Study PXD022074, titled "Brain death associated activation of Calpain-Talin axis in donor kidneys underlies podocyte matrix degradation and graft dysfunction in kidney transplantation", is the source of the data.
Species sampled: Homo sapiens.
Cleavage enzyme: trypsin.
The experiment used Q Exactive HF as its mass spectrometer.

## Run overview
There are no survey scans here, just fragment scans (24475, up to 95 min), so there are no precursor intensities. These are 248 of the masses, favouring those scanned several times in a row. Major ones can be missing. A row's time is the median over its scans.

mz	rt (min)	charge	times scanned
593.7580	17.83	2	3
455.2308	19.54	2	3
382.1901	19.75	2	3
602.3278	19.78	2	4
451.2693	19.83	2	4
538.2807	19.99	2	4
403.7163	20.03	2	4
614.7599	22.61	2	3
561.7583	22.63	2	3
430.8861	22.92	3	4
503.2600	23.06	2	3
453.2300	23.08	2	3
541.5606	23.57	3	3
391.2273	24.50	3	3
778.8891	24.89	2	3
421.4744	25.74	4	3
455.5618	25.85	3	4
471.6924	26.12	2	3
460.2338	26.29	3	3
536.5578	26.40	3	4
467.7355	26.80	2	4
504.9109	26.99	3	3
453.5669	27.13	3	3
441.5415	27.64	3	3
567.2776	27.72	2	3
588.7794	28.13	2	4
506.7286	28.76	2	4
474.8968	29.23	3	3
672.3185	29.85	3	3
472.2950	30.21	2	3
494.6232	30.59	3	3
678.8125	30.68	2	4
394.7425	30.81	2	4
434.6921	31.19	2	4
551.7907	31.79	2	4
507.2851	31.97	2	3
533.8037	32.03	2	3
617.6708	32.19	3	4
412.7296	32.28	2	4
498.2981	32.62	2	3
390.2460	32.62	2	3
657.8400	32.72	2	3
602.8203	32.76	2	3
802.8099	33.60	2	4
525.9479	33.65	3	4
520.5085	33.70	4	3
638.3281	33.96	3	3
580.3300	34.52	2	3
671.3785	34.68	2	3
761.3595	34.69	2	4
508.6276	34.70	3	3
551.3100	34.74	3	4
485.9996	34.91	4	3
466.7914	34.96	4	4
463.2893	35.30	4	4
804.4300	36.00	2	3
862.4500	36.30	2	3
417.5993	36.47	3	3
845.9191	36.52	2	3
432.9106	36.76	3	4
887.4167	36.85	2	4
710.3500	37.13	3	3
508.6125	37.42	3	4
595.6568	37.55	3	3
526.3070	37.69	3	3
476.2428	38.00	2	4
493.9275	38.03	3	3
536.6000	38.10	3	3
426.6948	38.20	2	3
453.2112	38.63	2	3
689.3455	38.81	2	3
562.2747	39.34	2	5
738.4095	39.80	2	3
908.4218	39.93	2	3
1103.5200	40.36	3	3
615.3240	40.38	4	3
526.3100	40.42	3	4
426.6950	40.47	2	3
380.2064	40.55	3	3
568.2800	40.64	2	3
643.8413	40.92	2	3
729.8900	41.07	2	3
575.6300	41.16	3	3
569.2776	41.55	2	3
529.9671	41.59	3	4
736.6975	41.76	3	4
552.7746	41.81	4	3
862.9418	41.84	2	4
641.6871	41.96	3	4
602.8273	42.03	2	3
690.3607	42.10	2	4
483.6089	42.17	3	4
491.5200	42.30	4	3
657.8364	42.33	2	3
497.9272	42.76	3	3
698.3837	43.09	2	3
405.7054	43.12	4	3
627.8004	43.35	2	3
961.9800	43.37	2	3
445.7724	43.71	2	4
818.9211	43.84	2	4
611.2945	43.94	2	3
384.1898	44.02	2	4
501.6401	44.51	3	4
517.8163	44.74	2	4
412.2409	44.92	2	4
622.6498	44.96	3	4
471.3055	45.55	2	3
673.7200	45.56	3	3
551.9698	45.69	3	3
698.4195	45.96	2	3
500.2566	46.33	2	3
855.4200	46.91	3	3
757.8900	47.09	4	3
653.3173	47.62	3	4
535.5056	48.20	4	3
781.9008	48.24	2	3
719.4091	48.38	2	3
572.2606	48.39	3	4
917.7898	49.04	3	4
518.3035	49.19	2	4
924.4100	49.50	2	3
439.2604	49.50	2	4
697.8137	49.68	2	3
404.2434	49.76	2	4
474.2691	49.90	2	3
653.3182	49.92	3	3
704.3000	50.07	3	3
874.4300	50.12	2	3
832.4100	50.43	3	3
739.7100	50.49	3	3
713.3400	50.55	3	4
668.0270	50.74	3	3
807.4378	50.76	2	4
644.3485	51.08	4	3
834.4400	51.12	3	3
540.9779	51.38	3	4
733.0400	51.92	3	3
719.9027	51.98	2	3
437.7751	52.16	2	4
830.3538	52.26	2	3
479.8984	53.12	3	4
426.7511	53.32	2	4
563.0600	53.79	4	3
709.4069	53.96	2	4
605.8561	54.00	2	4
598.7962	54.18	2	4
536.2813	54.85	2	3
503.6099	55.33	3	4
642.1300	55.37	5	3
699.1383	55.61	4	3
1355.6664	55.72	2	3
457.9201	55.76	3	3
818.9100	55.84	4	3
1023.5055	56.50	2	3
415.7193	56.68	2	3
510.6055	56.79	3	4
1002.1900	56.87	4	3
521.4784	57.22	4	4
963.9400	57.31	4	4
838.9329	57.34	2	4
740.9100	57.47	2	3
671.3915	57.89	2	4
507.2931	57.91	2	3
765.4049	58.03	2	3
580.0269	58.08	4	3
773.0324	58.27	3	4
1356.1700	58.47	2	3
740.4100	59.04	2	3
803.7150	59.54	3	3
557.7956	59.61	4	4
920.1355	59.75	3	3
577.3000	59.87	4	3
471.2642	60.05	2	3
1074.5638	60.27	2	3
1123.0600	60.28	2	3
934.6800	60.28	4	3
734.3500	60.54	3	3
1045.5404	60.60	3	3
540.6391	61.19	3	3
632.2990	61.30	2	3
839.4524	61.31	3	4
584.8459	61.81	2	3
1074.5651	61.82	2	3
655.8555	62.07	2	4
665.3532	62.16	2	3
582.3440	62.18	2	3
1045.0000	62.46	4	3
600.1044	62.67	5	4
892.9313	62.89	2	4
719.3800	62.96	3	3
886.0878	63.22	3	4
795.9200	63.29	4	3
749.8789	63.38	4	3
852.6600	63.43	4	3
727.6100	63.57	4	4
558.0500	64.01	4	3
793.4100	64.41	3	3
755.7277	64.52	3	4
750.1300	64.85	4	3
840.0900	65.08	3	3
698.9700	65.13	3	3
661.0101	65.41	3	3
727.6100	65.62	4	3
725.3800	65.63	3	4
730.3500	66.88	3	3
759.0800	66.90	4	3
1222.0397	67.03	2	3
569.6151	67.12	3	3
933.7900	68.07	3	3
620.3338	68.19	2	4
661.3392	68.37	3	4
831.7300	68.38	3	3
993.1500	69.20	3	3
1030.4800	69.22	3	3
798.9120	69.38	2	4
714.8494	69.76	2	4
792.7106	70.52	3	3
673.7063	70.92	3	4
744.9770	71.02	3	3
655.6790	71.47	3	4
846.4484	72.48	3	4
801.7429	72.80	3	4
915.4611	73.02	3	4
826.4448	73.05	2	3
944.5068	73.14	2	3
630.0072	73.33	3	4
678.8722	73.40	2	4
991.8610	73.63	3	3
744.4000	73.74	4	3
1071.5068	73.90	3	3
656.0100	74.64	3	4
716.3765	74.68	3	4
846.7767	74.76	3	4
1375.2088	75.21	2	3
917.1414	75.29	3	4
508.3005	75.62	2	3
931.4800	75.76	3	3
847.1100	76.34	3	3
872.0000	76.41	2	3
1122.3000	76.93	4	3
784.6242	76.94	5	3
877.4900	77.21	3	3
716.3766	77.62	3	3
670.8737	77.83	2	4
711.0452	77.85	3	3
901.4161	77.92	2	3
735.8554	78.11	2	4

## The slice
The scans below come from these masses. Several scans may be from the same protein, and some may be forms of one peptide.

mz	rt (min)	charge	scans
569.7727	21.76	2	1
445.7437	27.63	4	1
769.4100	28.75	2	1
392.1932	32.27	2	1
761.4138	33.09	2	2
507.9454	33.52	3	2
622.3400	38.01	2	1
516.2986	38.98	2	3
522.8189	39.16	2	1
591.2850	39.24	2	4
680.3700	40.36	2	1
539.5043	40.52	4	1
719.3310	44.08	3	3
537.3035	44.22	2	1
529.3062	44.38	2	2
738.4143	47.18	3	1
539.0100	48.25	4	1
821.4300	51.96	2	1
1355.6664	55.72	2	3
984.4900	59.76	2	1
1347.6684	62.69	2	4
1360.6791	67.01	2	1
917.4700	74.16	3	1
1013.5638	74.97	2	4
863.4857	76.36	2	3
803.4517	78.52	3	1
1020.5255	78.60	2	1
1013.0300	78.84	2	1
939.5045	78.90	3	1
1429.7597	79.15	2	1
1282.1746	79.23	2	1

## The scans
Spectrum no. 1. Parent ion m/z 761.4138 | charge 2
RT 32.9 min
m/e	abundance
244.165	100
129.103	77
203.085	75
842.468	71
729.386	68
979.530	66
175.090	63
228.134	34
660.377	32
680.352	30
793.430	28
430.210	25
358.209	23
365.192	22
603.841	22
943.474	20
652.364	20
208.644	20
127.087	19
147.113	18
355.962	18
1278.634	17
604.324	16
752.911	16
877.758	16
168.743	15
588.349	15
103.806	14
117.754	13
Assignment: AMINLHIQKDNPK (99%)
Source protein: CDGSH iron-sulfur domain-containing protein 1 (CISD1, Q9NZ45)
Annotation: y(2) 244.165, y(1)-H2O 129.103, b(2) 203.085, y(7) 842.468, y(6) 729.386, y(8) 979.530, a(2) 175.090, internal-IN 228.134, y(11)^2 660.377, b(6) 680.352, b(7) 793.430, b(4) 430.210, y(3) 358.209, y(6)^2 365.192, y(10)^2 603.841, y(1) 147.113, parent-NH3^2 752.911

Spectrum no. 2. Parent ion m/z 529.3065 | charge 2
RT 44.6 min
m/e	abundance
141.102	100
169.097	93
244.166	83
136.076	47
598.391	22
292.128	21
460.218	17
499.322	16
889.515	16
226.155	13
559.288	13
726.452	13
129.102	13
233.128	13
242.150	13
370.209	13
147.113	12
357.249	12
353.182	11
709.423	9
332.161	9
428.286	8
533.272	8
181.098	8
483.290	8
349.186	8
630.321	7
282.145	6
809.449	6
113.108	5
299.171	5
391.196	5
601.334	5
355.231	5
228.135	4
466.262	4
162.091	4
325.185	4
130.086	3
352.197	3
Assignment: [Delta:H(2)C(2)]-AAYQVAALPK (90%)
Source protein: 2-iminobutanoate/2-iminopropanoate deaminase (RIDA, P52758)
Annotation: a(2) 141.102, b(2) 169.097, y(2) 244.166, Imm-Y 136.076, y(6) 598.391, internal-YQ 292.128, b(4) 460.218, y(5) 499.322, y(8) 889.515, y(2)-H2O 226.155, b(5) 559.288, y(7) 726.452, y(1)-H2O 129.102, internal-VAA 242.150, internal-QVAA 370.209, y(1) 147.113, y(3) 357.249, y(7)-NH3 709.423, b(3) 332.161, y(4) 428.286, b(6) 630.321, internal-QVA 299.171, internal-YQV 391.196, internal-VAAL 355.231, internal-QV 228.135, y(1)-NH3 130.086

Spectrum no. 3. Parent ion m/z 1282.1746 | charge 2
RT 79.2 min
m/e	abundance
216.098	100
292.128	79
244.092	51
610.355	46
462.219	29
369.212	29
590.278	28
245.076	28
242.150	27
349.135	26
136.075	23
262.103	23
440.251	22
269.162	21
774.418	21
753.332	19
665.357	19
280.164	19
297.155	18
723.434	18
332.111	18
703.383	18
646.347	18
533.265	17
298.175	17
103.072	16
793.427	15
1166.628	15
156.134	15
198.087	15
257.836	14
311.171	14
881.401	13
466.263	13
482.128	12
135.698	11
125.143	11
Assignment: AGSVPSLAAGLLFGSLAGLGAYQLSQD (90%)
Source protein: Transmembrane protein 14C (TMEM14C, Q9P0S9)
Annotation: b(3) 216.098, internal-YQ 292.128, y(2)-H2O 244.092, y(4) 462.219, internal-PSLA 369.212, y(5) 590.278, y(2)-NH3 245.076, internal-QL 242.150, y(3) 349.135, Imm-Y 136.075, y(2) 262.103, internal-PSLAA 440.251, b(8)-H2O 665.357, internal-PSL-H2O 280.164, b(4)-H2O 297.155, y(3)-NH3 332.111, internal-PSL 298.175, b(10)-H2O 793.427, b(3)-H2O 198.087, y(8) 881.401

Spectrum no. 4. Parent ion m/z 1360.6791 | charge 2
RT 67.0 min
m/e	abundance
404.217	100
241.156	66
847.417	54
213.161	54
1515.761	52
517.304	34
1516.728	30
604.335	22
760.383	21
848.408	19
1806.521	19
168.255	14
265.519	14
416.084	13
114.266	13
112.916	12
Assignment: [Delta:H(2)C(2)]-TIYISGQIGMDPSSGQLVSGGVAEEAK (40%); else none of these (60%)
Source protein: 2-iminobutanoate/2-iminopropanoate deaminase (RIDA, P52758), if the peptide is right
Annotation: b(3) 404.217, b(2) 241.156, y(9) 847.417, a(2) 213.161, y(16) 1515.761, b(4) 517.304, b(5) 604.335, y(8) 760.383

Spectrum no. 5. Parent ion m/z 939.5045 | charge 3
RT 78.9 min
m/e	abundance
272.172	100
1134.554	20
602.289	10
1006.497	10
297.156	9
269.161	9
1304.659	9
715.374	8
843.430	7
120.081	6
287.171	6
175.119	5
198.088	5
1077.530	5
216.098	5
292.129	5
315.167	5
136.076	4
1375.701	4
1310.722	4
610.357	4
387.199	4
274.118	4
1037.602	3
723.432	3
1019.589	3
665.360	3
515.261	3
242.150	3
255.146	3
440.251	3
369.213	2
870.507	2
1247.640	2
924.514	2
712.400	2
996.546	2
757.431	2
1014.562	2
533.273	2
Against scan 3, the neutral mass is about 253.16 Da heavier. Recurring here: that scan's b(3). Moved by the same mass: that scan's y(2) to 515.261 (y(4) here), y(3) to 602.289 (y(5) here), y(4) to 715.374 (y(6) here), y(5) to 843.430 (y(7) here), y(8) to 1134.554 (y(10) here).
Assignment: AGSVPSLAAGLLFGSLAGLGAYQLSQDPR (99%)
Source protein: Transmembrane protein 14C (TMEM14C, Q9P0S9)
Annotation: y(2) 272.172, y(10) 1134.554, y(5) 602.289, y(8) 1006.497, b(4)-H2O 297.156, y(12) 1304.659, y(6) 715.374, y(7) 843.430, Imm-F 120.081, a(4) 287.171, y(1) 175.119, b(3)-H2O 198.088, y(9) 1077.530, b(3) 216.098, internal-YQ 292.129, b(4) 315.167, Imm-Y 136.076, y(13) 1375.701, b(15)-H2O 1310.722, y(3) 387.199, b(12) 1037.602, b(12)-H2O 1019.589, b(8)-H2O 665.360, y(4) 515.261, internal-QL 242.150, y(2)-NH3 255.146, internal-PSLAA 440.251, internal-PSLA 369.213, y(11) 1247.640, b(11) 924.514

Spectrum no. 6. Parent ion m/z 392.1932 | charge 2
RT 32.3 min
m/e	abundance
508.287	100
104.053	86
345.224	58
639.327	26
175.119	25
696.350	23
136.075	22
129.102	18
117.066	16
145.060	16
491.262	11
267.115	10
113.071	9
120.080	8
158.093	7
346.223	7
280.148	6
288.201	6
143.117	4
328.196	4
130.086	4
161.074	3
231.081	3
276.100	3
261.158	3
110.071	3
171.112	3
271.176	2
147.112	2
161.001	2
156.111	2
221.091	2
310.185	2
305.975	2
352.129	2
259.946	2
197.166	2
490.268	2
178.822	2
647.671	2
Assignment: SGMYGIR (99%)
Source protein: Protein CEBPZOS (CEBPZOS, A8MTT3)
Annotation: y(4) 508.287, Imm-M 104.053, y(3) 345.224, y(5) 639.327, y(1) 175.119, y(6) 696.350, Imm-Y 136.075, a(2) 117.066, b(2) 145.060, y(4)-NH3 491.262, y(1)-NH3 158.093, y(2) 288.201, internal-GI-CO 143.117, y(3)-NH3 328.196, b(3) 276.100, internal-GI 171.112, y(2)-NH3 271.176, internal-YG 221.091, internal-GMY 352.129

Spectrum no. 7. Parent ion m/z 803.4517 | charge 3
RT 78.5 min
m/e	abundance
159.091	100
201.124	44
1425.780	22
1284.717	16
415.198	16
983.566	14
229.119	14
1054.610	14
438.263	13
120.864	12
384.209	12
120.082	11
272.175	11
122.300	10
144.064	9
Assignment: VEWIAAVTIAAGTAAIGYLAYKR (60%); else none of these (40%)
Source protein: CDGSH iron-sulfur domain-containing protein 1 (CISD1, Q9NZ45), if the peptide is right
Annotation: Imm-W 159.091, a(2) 201.124, b(15) 1425.780, b(3) 415.198, b(9) 983.566, b(2) 229.119, b(10) 1054.610

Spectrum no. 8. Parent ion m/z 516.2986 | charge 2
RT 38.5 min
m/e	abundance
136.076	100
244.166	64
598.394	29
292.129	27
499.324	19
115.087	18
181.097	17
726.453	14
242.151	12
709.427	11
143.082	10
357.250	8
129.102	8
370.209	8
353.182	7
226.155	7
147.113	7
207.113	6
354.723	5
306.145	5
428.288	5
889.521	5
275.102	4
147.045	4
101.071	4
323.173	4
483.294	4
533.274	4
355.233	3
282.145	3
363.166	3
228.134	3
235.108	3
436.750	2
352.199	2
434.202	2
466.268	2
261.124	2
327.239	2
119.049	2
Compared with scan 2, the neutral mass is about 26.02 Da lighter. The peaks in common include that scan's y(1), y(2), y(3), y(4), y(5), y(6), y(7) and y(8). Moved by the same mass: scan 2's b(2) to 143.082, b(3) to 306.145, b(4) to 434.202, b(5) to 533.274.
Assignment: AAYQVAALPK (99%)
Source protein: 2-iminobutanoate/2-iminopropanoate deaminase (RIDA, P52758)
Annotation: Imm-Y 136.076, y(2) 244.166, y(6) 598.394, internal-YQ 292.129, y(5) 499.324, a(2) 115.087, y(7) 726.453, internal-VAA 242.151, y(7)-NH3 709.427, b(2) 143.082, y(3) 357.250, y(1)-H2O 129.102, internal-QVAA 370.209, y(2)-H2O 226.155, y(1) 147.113, internal-AY-CO 207.113, b(3) 306.145, y(4) 428.288, y(8) 889.521, Imm-Q 101.071, b(5) 533.274, internal-VAAL 355.233, internal-AYQ 363.166, internal-QV 228.134, internal-AY 235.108, y(8)-NH3^2 436.750, b(4) 434.202

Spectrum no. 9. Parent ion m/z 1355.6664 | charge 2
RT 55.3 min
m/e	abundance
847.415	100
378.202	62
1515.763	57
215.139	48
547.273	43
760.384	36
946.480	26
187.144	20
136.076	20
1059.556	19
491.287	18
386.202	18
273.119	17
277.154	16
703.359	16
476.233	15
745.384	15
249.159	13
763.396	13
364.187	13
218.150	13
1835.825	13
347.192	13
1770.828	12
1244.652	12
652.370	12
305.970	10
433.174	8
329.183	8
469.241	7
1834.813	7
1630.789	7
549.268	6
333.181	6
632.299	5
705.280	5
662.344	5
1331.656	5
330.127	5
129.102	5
Assignment: TIYISGQIGM[Oxidation]DPSSGQLVSGGVAEEAK (99%)
Source protein: 2-iminobutanoate/2-iminopropanoate deaminase (RIDA, P52758)
Annotation: y(9) 847.415, b(3) 378.202, y(16) 1515.763, b(2) 215.139, y(5) 547.273, y(8) 760.384, y(10) 946.480, a(2) 187.144, Imm-Y 136.076, y(11) 1059.556, b(4) 491.287, internal-ISGQ 386.202, internal-SGQ 273.119, internal-IY 277.154, y(7) 703.359, y(4) 476.233, b(7)-H2O 745.384, internal-IY-CO 249.159, b(7) 763.396, internal-YIS 364.187, y(2) 218.150, y(3) 347.192, y(13) 1244.652, internal-IGM[Oxidation]D 433.174, y(3)-H2O 329.183, y(17) 1630.789, internal-AEE 330.127, y(1)-H2O 129.102

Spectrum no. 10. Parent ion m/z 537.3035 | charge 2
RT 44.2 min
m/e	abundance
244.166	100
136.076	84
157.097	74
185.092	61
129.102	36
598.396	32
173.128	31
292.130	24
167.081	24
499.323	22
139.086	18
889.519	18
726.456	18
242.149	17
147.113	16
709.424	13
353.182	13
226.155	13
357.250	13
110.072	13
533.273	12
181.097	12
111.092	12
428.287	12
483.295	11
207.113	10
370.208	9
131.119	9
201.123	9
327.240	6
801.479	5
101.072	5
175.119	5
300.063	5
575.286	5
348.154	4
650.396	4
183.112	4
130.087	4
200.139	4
Compared with scan 8, this peptide measures about 42.01 Da heavier. Recurring here: that scan's y(1), y(2), y(3), y(4), y(5), y(6), y(7) and y(8). Moved by the same mass: that scan's b(2) to 185.092, b(3) to 348.154, b(5) to 575.286.
Assignment: [Acetyl]-AAYQVAALPK (85%); else none of these (15%)
Source protein: 2-iminobutanoate/2-iminopropanoate deaminase (RIDA, P52758)
Annotation: y(2) 244.166, Imm-Y 136.076, a(2) 157.097, b(2) 185.092, y(1)-H2O 129.102, y(6) 598.396, internal-YQ 292.130, b(2)-H2O 167.081, y(5) 499.323, y(8) 889.519, y(7) 726.456, internal-VAA 242.149, y(1) 147.113, y(7)-NH3 709.424, y(2)-H2O 226.155, y(3) 357.250, y(4) 428.287, internal-QVAA 370.208, Imm-Q 101.072, b(5) 575.286, b(3) 348.154, y(1)-NH3 130.087

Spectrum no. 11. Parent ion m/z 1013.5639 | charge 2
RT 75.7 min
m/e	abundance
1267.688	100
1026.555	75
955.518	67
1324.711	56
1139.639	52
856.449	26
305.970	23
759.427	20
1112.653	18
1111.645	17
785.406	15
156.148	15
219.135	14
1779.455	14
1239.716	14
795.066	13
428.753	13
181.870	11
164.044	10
Assignment: GSRIEIEAVAIQGPLTTASL (90%)
Source protein: 2-iminobutanoate/2-iminopropanoate deaminase (RIDA, P52758)
Annotation: b(12) 1267.688, b(10) 1026.555, b(9) 955.518, b(13) 1324.711, b(11) 1139.639, b(8) 856.449, y(8) 759.427, a(11) 13C 1112.653, a(11) 1111.645, b(7) 785.406, y(2) 219.135

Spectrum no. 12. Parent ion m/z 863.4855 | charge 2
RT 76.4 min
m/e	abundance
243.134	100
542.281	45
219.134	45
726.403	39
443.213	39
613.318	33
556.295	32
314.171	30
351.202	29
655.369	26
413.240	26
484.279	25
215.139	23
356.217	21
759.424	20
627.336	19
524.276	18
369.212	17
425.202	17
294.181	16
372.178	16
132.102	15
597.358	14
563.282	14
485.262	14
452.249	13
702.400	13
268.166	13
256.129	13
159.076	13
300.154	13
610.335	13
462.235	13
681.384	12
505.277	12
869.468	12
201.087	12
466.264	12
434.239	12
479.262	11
Relative to scan 11, this peptide measures about 300.16 Da lighter. The peaks in common include scan 11's y(2) and y(8). Moved by the same mass: that scan's b(8) to 556.295 (b(5) here), b(9) to 655.369 (b(6) here), b(10) to 726.403 (b(7) here).
Assignment: IEIEAVAIQGPLTTASL (99%)
Source protein: 2-iminobutanoate/2-iminopropanoate deaminase (RIDA, P52758)
Annotation: b(2) 243.134, y(2) 219.134, b(7) 726.403, internal-EIEA 443.213, b(5) 556.295, internal-IEA 314.171, b(6) 655.369, internal-IEAV 413.240, internal-PLTTA 484.279, a(2) 215.139, b(3) 356.217, y(8) 759.424, internal-GPLT 369.212, internal-EIE 372.178, y(1) 132.102, b(4) 485.262, y(7) 702.400, internal-GPL 268.166, internal-AS 159.076, internal-EAV 300.154, y(9)-H2O 869.468, internal-EA 201.087

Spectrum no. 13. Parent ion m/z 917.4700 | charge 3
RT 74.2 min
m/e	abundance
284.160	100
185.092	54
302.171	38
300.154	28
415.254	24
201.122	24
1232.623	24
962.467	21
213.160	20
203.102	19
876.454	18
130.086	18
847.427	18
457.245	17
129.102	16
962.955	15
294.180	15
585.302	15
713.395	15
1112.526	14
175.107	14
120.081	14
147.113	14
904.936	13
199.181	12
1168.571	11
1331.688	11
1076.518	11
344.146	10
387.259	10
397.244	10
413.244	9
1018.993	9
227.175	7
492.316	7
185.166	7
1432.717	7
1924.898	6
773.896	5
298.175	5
Assignment: TTVLLADIN[Deamidated]DFNTVNEIYKQYFK (98%)
Source protein: 2-iminobutanoate/2-iminopropanoate deaminase (RIDA, P52758)
Annotation: b(3)-H2O 284.160, b(2)-H2O 185.092, b(3) 302.171, internal-LAD 300.154, b(4) 415.254, internal-TV 201.122, y(9) 1232.623, y(15)^2 962.467, internal-VL 213.160, b(2) 203.102, y(6) 876.454, y(1)-NH3 130.086, y(13)^2 847.427, y(3) 457.245, y(1)-H2O 129.102, y(2) 294.180, y(4) 585.302, y(5) 713.395, a(2) 175.107, Imm-F 120.081, y(1) 147.113, y(14)^2 904.936, internal-LL-CO 199.181, y(19)^2 1168.571, y(10) 1331.688, y(17)^2 1076.518, internal-DIN[Deamidated] 344.146, a(4) 387.259, b(4)-H2O 397.244, y(16)^2 1018.993, internal-LL 227.175, internal-VL-CO 185.166, y(12)^2 773.896

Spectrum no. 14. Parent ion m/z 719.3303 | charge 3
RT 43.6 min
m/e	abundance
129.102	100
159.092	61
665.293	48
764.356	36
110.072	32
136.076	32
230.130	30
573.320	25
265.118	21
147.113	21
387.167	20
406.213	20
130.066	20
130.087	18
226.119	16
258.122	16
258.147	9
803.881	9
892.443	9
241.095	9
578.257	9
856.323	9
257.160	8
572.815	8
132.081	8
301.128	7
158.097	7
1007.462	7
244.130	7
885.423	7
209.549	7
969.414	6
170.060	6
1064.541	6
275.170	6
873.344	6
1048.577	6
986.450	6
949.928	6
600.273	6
Assignment: WAEYHADIYDKVSGDMQK (99%)
Source protein: 14 kDa phosphohistidine phosphatase (PHPT1, Q9NRX4)
Annotation: y(1)-H2O 129.102, Imm-W 159.092, y(6) 665.293, y(7) 764.356, Imm-H 110.072, Imm-Y 136.076, a(2) 230.130, y(1) 147.113, b(3) 387.167, y(3) 406.213, y(1)-NH3 130.087, b(2) 258.122, y(2)-NH3 258.147, y(14)^2 803.881, y(8) 892.443, y(5) 578.257, y(2)-H2O 257.160, internal-YH 301.128, internal-DK 244.130, y(15)^2 885.423, y(2) 275.170, b(7) 873.344, b(8) 986.450, y(16)^2 949.928

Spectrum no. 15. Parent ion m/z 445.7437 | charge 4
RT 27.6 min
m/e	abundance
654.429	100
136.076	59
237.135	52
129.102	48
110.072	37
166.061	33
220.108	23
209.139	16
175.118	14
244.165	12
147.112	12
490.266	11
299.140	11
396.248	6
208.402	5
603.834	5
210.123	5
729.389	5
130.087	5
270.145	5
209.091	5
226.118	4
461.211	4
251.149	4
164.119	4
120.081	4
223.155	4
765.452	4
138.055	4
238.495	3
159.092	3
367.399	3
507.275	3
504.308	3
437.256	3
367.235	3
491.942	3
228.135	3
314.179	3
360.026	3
Against scan 1, the neutral mass is about 258.13 Da heavier. The peaks in common include that scan's y(1), y(2), y(6) and y(10)^2. Shifted by that mass: scan 1's b(2) to 461.211 (b(4) here).
Assignment: NKAM[Oxidation]INLHIQKDNPK (99%)
Source protein: CDGSH iron-sulfur domain-containing protein 1 (CISD1, Q9NZ45)
Annotation: y(1)-H2O 129.102, Imm-H 110.072, y(2) 244.165, y(1) 147.112, y(8)^2 490.266, y(10)^2 603.834, y(6) 729.389, y(1)-NH3 130.087, b(2)-NH3 226.118, b(4) 461.211, b(3) 314.179

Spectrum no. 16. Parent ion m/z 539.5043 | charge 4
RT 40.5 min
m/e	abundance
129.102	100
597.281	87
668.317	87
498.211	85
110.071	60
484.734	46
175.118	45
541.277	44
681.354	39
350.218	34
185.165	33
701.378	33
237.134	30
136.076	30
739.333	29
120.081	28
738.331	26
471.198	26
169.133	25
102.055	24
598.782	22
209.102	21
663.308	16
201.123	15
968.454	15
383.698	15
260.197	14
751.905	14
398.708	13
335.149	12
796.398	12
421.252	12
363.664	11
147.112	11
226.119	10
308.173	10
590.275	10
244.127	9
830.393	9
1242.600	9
Assignment: IVHAFDM[Oxidation]EDLGDKAVYC[Carbamidomethyl]R (99%)
Source protein: CDGSH iron-sulfur domain-containing protein 1 (CISD1, Q9NZ45)
Annotation: y(4) 597.281, y(5) 668.317, y(3) 498.211, Imm-H 110.071, y(8)^2 484.734, y(1) 175.118, y(9)^2 541.277, b(3) 350.218, a(2) 185.165, internal-VH 237.134, Imm-Y 136.076, Imm-F 120.081, internal-HAFD 471.198, Imm-E 102.055, y(10)^2 598.782, internal-HA 209.102, y(11)^2 663.308, y(8) 968.454, y(6)^2 398.708, y(2) 335.149, y(6) 796.398, b(4) 421.252, internal-VHA 308.173, y(10)-NH3^2 590.275, internal-DK 244.127, b(7) 830.393

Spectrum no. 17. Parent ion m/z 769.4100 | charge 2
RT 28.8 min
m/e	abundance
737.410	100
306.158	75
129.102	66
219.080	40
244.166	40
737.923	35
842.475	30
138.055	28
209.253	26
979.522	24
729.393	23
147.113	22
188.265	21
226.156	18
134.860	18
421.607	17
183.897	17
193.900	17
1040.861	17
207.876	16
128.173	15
Relative to scan 1, this peptide measures about 15.99 Da heavier. The peaks in common include scan 1's y(1), y(2), y(6) and y(7). Moved by the same mass: scan 1's b(2) to 219.080.
Assignment: AM[Oxidation]INLHIQKDNPK (99%)
Source protein: CDGSH iron-sulfur domain-containing protein 1 (CISD1, Q9NZ45)
Annotation: parent-CH4SO^2 737.410, y(1)-H2O 129.102, b(2) 219.080, y(2) 244.166, y(7) 842.475, y(6) 729.393, y(1) 147.113, y(2)-H2O 226.156

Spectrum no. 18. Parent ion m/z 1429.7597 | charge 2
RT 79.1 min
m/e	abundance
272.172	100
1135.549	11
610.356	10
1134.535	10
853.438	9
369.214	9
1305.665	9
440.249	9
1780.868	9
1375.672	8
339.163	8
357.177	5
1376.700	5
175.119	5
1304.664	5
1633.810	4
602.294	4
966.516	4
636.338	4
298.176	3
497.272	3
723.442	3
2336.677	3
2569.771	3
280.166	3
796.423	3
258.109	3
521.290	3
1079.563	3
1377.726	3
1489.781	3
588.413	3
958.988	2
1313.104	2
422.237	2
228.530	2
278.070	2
Assignment: [Acetyl]-AGSVPSLAAGLLFGSLAGLGAYQLSQDPR (40%); else none of these (60%)
Source protein: Transmembrane protein 14C (TMEM14C, Q9P0S9), if the peptide is right
Annotation: y(2) 272.172, y(10) 1134.535, b(10) 853.438, internal-PSLA 369.214, internal-PSLAA 440.249, y(13) 1375.672, b(4)-H2O 339.163, b(4) 357.177, y(1) 175.119, y(12) 1304.664, y(5) 602.294, b(11) 966.516, b(7)-H2O 636.338, internal-PSL 298.176, internal-PSLAAG 497.272, internal-PSL-H2O 280.166, b(9) 796.423, b(3) 258.109

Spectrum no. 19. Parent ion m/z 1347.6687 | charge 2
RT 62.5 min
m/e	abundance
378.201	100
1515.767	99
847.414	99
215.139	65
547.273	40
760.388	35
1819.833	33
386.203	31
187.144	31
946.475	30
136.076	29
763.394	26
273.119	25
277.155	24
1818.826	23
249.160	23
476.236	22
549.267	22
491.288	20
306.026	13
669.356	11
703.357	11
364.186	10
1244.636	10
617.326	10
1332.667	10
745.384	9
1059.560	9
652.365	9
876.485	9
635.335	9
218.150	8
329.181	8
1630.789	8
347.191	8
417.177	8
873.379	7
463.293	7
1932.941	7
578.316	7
Against scan 9, the neutral mass is about 16.00 Da lighter. Shared peaks include that scan's y(7), y(8), y(9), y(10), y(11), y(13), y(16) and y(17).
Assignment: TIYISGQIGMDPSSGQLVSGGVAEEAK (99%)
Source protein: 2-iminobutanoate/2-iminopropanoate deaminase (RIDA, P52758)
Annotation: b(3) 378.201, y(16) 1515.767, y(9) 847.414, b(2) 215.139, y(5) 547.273, y(8) 760.388, y(19) 13C 1819.833, internal-ISGQ 386.203, a(2) 187.144, y(10) 946.475, Imm-Y 136.076, b(7) 763.394, internal-SGQ 273.119, internal-IY 277.155, y(19) 1818.826, internal-IY-CO 249.160, y(4) 476.236, b(4) 491.288, y(7) 703.357, internal-YIS 364.186, y(13) 1244.636, b(6)-H2O 617.326, b(7)-H2O 745.384, y(11) 1059.560, b(8) 876.485, b(6) 635.335, y(2) 218.150, y(3)-H2O 329.181, y(17) 1630.789, y(3) 347.191, internal-IGMD 417.177, a(4) 463.293, b(5) 578.316

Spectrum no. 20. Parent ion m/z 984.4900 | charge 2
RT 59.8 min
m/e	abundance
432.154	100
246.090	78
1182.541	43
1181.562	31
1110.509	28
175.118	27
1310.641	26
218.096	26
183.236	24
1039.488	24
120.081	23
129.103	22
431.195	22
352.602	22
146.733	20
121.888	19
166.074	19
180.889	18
Assignment: NMGEILKAAGC[Carbamidomethyl]DFTNVVK as its M+1 isotope (90%)
Source protein: 2-iminobutanoate/2-iminopropanoate deaminase (RIDA, P52758)
Annotation: b(4) 432.154, b(2) 246.090, y(11) 1181.562, a(2) 218.096, y(9) 1039.488, Imm-F 120.081, y(1)-H2O 129.103, internal-MGEI 431.195

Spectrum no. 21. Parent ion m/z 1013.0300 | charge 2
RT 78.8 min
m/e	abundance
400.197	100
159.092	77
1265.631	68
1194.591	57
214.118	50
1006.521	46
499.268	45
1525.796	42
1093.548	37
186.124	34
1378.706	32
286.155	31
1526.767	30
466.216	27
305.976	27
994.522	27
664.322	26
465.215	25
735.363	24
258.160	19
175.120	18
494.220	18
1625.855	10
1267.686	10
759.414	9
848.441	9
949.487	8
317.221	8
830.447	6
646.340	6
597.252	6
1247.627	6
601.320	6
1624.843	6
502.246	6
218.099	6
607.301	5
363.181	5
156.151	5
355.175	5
Assignment: NVWVFLATSGTLAGIMGMR as its M+1 isotope (99%)
Source protein: Transmembrane protein 14C (TMEM14C, Q9P0S9)
Annotation: b(3) 400.197, Imm-W 159.092, y(13) 1265.631, y(12) 1194.591, b(2) 214.118, y(10) 1006.521, b(4) 499.268, y(15) 1525.796, y(11) 1093.548, a(2) 186.124, y(14) 1378.706, internal-VW 286.155, y(6) 664.322, y(7) 735.363, internal-VW-CO 258.160, y(1) 175.120, y(4) 494.220, y(16) 13C 1625.855, b(6) 759.414, y(8) 848.441, y(9) 949.487, b(7) 830.447, b(5) 646.340, y(13)-H2O 1247.627, y(16) 1624.843, y(5) 607.301, y(3) 363.181

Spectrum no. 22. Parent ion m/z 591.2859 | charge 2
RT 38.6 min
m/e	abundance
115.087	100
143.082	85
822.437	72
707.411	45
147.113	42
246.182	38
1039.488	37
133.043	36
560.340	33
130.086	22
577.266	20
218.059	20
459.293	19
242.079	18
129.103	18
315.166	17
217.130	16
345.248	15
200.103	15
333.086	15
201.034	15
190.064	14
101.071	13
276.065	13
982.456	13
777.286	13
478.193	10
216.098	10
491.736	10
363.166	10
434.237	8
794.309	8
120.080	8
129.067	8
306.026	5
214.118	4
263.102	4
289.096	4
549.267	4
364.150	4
Assignment: AAGC[Carbamidomethyl]DFTNVVK (99%)
Source protein: 2-iminobutanoate/2-iminopropanoate deaminase (RIDA, P52758)
Annotation: a(2) 115.087, b(2) 143.082, y(7) 822.437, y(6) 707.411, y(1) 147.113, y(2) 246.182, y(9) 1039.488, Imm-C(cam) 133.043, y(5) 560.340, y(1)-NH3 130.086, internal-GC[Carbamidomethyl] 218.059, y(4) 459.293, y(1)-H2O 129.103, internal-TNV 315.166, y(3) 345.248, b(3) 200.103, internal-GC[Carbamidomethyl]D 333.086, internal-GC[Carbamidomethyl]-CO 190.064, internal-AG-CO 101.071, internal-C[Carbamidomethyl]D 276.065, internal-DFTN 478.193, internal-TN 216.098, y(8)^2 491.736, internal-FTN 363.166, Imm-F 120.080, internal-AG 129.067, internal-NV 214.118, internal-DF 263.102, internal-AGC[Carbamidomethyl] 289.096, internal-DFT 364.150

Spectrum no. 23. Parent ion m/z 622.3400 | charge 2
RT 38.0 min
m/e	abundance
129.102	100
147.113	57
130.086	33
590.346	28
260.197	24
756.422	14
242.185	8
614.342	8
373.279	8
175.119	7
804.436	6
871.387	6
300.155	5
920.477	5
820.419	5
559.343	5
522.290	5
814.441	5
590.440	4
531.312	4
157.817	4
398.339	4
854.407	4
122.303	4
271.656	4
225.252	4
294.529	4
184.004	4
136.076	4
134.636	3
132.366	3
Assignment: [Gln->pyro-Glu]-QALKNM[Oxidation]GEILK (99%)
Source protein: 2-iminobutanoate/2-iminopropanoate deaminase (RIDA, P52758)
Annotation: y(1)-H2O 129.102, y(1) 147.113, y(1)-NH3 130.086, y(2) 260.197, y(7)-CH4SO 756.422, y(2)-H2O 242.185, y(3) 373.279, b(8) 871.387, internal-GEI 300.155, b(9)-CH4SO 920.477, y(7) 820.419, y(5) 559.343, y(9)-H2O^2 522.290, y(9)^2 531.312

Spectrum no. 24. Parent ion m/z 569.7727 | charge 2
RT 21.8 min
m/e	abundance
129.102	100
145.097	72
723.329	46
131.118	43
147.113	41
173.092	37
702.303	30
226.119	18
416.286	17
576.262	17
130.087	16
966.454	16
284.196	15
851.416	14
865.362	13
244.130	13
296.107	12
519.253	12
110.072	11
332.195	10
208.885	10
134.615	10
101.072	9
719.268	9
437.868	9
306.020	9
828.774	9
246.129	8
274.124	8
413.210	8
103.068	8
Assignment: TADKFDENAK (99%)
Source protein: Phosphoglycerate kinase 1 (PGK1, P00558)
Annotation: y(1)-H2O 129.102, a(2) 145.097, y(6) 723.329, y(1) 147.113, b(2) 173.092, y(5) 576.262, y(1)-NH3 130.087, y(8) 966.454, y(7) 851.416, internal-DK 244.130, y(9)^2 519.253, y(3) 332.195

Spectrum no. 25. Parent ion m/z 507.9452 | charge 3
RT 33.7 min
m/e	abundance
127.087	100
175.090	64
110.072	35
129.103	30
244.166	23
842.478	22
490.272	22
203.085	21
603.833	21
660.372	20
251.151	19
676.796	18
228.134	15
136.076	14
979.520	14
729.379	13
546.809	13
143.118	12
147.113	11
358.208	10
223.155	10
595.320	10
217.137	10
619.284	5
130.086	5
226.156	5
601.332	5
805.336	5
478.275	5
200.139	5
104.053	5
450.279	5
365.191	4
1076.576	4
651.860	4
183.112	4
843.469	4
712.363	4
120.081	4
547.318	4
The same neutral mass as scan 1, in a different charge state. Recurring here: scan 1's y(2), y(3), y(6), y(6)^2, y(7), y(8), y(10)^2 and y(11)^2.
Assignment: AMINLHIQKDNPK (99%)
Source protein: CDGSH iron-sulfur domain-containing protein 1 (CISD1, Q9NZ45)
Annotation: a(2) 175.090, Imm-H 110.072, y(1)-H2O 129.103, y(2) 244.166, y(7) 842.478, y(8)^2 490.272, b(2) 203.085, y(10)^2 603.833, y(11)^2 660.372, internal-LH 251.151, internal-IN 228.134, y(8) 979.520, y(6) 729.379, y(9)^2 546.809, y(1) 147.113, y(3) 358.208, internal-LH-CO 223.155, y(10)-NH3^2 595.320, y(1)-NH3 130.086, y(2)-H2O 226.156, y(5) 601.332, internal-INLH 478.275, internal-IN-CO 200.139, Imm-M 104.053, y(6)^2 365.191, y(11)-NH3^2 651.860, y(6)-NH3 712.363

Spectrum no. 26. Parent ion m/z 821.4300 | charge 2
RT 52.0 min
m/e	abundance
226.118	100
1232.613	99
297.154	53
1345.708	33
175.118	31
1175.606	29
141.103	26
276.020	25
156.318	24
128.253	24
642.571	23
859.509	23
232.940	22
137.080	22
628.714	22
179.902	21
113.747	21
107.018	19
Assignment: APGAIGPYS[Formyl]QAVLVDR (35%); else none of these (65%)
Source protein: 2-iminobutanoate/2-iminopropanoate deaminase (RIDA, P52758), if the peptide is right
Annotation: b(3) 226.118, y(11) 1232.613, b(4) 297.154, y(12) 1345.708, y(1) 175.118, y(10) 1175.606, a(2) 141.103

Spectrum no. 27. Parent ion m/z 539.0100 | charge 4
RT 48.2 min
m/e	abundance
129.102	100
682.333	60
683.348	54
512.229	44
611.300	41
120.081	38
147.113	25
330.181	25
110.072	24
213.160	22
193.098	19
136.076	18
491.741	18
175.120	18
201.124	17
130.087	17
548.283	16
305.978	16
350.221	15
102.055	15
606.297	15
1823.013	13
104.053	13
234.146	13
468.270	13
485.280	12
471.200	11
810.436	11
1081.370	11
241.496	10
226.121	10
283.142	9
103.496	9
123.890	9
Assignment: IVHAFDMEDLGDKAVYC[Propionamide]R (75%); else none of these (25%)
Source protein: CDGSH iron-sulfur domain-containing protein 1 (CISD1, Q9NZ45), if the peptide is right
Annotation: y(5) 682.333, b(6) 683.348, y(3) 512.229, y(4) 611.300, Imm-F 120.081, Imm-H 110.072, b(2) 213.160, Imm-Y 136.076, y(8)^2 491.741, y(1) 175.120, y(9)^2 548.283, b(3) 350.221, Imm-E 102.055, Imm-M 104.053, internal-HAFD 471.200, y(6) 810.436

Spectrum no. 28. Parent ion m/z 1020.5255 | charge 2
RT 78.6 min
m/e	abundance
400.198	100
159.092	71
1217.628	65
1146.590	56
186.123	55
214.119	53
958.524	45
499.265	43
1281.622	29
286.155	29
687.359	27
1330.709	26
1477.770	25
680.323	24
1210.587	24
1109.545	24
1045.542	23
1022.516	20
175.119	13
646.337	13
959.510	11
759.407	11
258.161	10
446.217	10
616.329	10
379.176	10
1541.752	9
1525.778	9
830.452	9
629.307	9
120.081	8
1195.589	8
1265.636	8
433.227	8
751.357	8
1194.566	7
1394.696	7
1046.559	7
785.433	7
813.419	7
Assignment: NVWVFLATSGTLAGIMGM[Oxidation]R (85%); else NVWVFLATSGTLAGIM[Oxidation]GMR (10%)
Source protein: Transmembrane protein 14C (TMEM14C, Q9P0S9)
Annotation (top candidate): b(3) 400.198, Imm-W 159.092, y(13)-CH4SO 1217.628, y(12)-CH4SO 1146.590, a(2) 186.123, b(2) 214.119, b(4) 499.265, y(13) 1281.622, internal-VW 286.155, y(7)-CH4SO 687.359, y(14)-CH4SO 1330.709, y(6) 680.323, y(12) 1210.587, y(11) 1109.545, y(11)-CH4SO 1045.542, y(10) 1022.516, y(1) 175.119, b(5) 646.337, b(6) 759.407, internal-VW-CO 258.161, y(4)-CH4SO 446.217, y(3) 379.176, y(15) 1541.752, b(7) 830.452, b(5)-NH3 629.307, Imm-F 120.081, y(7) 751.357, y(14) 1394.696, b(7)-NH3 813.419

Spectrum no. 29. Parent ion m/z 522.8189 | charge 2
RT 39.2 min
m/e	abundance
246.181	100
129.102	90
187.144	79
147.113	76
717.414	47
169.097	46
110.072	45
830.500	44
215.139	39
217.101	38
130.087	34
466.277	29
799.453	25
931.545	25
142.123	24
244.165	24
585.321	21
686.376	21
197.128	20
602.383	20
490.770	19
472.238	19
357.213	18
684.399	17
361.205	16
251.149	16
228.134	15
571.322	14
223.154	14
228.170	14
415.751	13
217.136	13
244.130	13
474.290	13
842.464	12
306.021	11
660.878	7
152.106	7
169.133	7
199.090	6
Assignment: LTLDKLDVK (99%)
Source protein: Phosphoglycerate kinase 1 (PGK1, P00558)
Annotation: y(2) 246.181, y(1)-H2O 129.102, a(2) 187.144, y(1) 147.113, y(6) 717.414, y(7) 830.500, b(2) 215.139, y(1)-NH3 130.087, y(8)^2 466.277, b(7) 799.453, y(8) 931.545, b(2)-H2O 197.128, y(5) 602.383, internal-DKLD 472.238, internal-LDK 357.213, y(3) 361.205, y(2)-H2O 228.170, y(7)^2 415.751, internal-DK 244.130, y(4) 474.290

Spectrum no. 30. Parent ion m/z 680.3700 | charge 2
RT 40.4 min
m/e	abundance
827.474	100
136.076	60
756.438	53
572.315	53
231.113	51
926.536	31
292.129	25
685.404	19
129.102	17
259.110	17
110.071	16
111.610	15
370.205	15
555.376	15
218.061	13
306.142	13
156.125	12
Against scan 8, the neutral mass is about 328.14 Da heavier. Shared peaks include that scan's b(3). Moved by the same mass: scan 8's y(2) to 572.315 (y(5) here), y(3) to 685.404 (y(6) here), y(4) to 756.438 (y(7) here), y(5) to 827.474 (y(8) here), y(6) to 926.536 (y(9) here).
Assignment: AAYQVAALPKGS[Formyl]R (60%); else AAYQVAALPK[Formyl]GSR (30%)
Source protein: 2-iminobutanoate/2-iminopropanoate deaminase (RIDA, P52758)
Annotation (top candidate): y(8) 827.474, Imm-Y 136.076, y(7) 756.438, y(5) 572.315, y(9) 926.536, internal-YQ 292.129, y(6) 685.404, y(7)-NH3^2 370.205, b(3) 306.142

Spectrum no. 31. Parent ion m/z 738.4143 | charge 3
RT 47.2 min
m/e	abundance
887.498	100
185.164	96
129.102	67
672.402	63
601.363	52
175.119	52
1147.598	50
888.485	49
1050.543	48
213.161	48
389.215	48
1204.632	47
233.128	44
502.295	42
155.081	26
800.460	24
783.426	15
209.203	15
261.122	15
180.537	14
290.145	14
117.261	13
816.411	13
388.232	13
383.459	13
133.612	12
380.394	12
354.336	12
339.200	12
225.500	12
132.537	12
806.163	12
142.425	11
Assignment: VISTAKAPGAIGPYSQAVLVDR (99%)
Source protein: 2-iminobutanoate/2-iminopropanoate deaminase (RIDA, P52758)
Annotation: y(8) 887.498, a(2) 185.164, y(6) 672.402, y(5) 601.363, y(1) 175.119, y(10) 1147.598, y(9) 1050.543, b(2) 213.161, y(3) 389.215, y(11) 1204.632, internal-PY-CO 233.128, y(4) 502.295, internal-PG 155.081, y(7) 800.460, y(7)-NH3 783.426, internal-PY 261.122, y(2) 290.145, internal-PGAI 339.200

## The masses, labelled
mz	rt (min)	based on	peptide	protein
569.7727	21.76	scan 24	TADKFDENAK	PGK1
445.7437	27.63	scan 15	NKAM[Oxidation]INLHIQKDNPK	CISD1
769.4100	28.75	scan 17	AM[Oxidation]INLHIQKDNPK	CISD1
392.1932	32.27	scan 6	SGMYGIR	CEBPZOS
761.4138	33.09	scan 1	AMINLHIQKDNPK	CISD1
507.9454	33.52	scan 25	AMINLHIQKDNPK	CISD1
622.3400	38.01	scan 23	[Gln->pyro-Glu]-QALKNM[Oxidation]GEILK	RIDA
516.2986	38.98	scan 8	AAYQVAALPK	RIDA
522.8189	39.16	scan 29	LTLDKLDVK	PGK1
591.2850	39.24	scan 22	AAGC[Carbamidomethyl]DFTNVVK	RIDA
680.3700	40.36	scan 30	AAYQVAALPKGS[Formyl]R (site uncertain)	RIDA
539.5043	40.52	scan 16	IVHAFDM[Oxidation]EDLGDKAVYC[Carbamidomethyl]R	CISD1
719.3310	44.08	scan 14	WAEYHADIYDKVSGDMQK	PHPT1
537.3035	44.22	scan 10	[Acetyl]-AAYQVAALPK	RIDA
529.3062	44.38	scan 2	[Delta:H(2)C(2)]-AAYQVAALPK	RIDA
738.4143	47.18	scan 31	VISTAKAPGAIGPYSQAVLVDR	RIDA
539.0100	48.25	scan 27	IVHAFDMEDLGDKAVYC[Propionamide]R (uncertain)	CISD1, if the peptide is right
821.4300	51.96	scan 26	APGAIGPYS[Formyl]QAVLVDR (only a guess)	RIDA, if the peptide is right
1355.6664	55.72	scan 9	TIYISGQIGM[Oxidation]DPSSGQLVSGGVAEEAK	RIDA
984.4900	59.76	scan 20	NMGEILKAAGC[Carbamidomethyl]DFTNVVK as its M+1 isotope	RIDA
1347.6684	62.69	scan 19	TIYISGQIGMDPSSGQLVSGGVAEEAK	RIDA
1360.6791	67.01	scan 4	[Delta:H(2)C(2)]-TIYISGQIGMDPSSGQLVSGGVAEEAK (only a guess)	RIDA, if the peptide is right
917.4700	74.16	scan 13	TTVLLADIN[Deamidated]DFNTVNEIYKQYFK	RIDA
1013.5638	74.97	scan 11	GSRIEIEAVAIQGPLTTASL	RIDA
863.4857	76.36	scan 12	IEIEAVAIQGPLTTASL	RIDA
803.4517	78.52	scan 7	VEWIAAVTIAAGTAAIGYLAYKR (uncertain)	CISD1, if the peptide is right
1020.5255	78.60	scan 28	NVWVFLATSGTLAGIMGM[Oxidation]R (site uncertain)	TMEM14C
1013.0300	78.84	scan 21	NVWVFLATSGTLAGIMGMR as its M+1 isotope	TMEM14C
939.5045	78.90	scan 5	AGSVPSLAAGLLFGSLAGLGAYQLSQDPR	TMEM14C
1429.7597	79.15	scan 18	[Acetyl]-AGSVPSLAAGLLFGSLAGLGAYQLSQDPR (only a guess)	TMEM14C, if the peptide is right
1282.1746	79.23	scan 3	AGSVPSLAAGLLFGSLAGLGAYQLSQD	TMEM14C

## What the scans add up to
- Scans 1, 15, 16, 17 and 25: 3 peptides of CDGSH iron-sulfur domain-containing protein 1 (CISD1, Q9NZ45). These scans cover residues 41-73 of its 108 residues. Scans 7 and 27 may belong here too.
- Scans 2, 8, 9, 10, 11, 12, 13, 19, 20, 22, 23, 30 and 31: 10 peptides of 2-iminobutanoate/2-iminopropanoate deaminase (RIDA, P52758). These scans cover residues 8-101 and 108-137 of its 137 residues. Scans 4 and 26 may belong here too.
- Scans 3, 5, 21 and 28: 3 peptides of Transmembrane protein 14C (TMEM14C, Q9P0S9). These scans cover residues 32-79 of its 112 residues. Scan 18 may belong here too.
- Scans 24 and 29: 2 peptides of Phosphoglycerate kinase 1 (PGK1, P00558). These scans cover residues 7-15 and 288-297 of its 417 residues.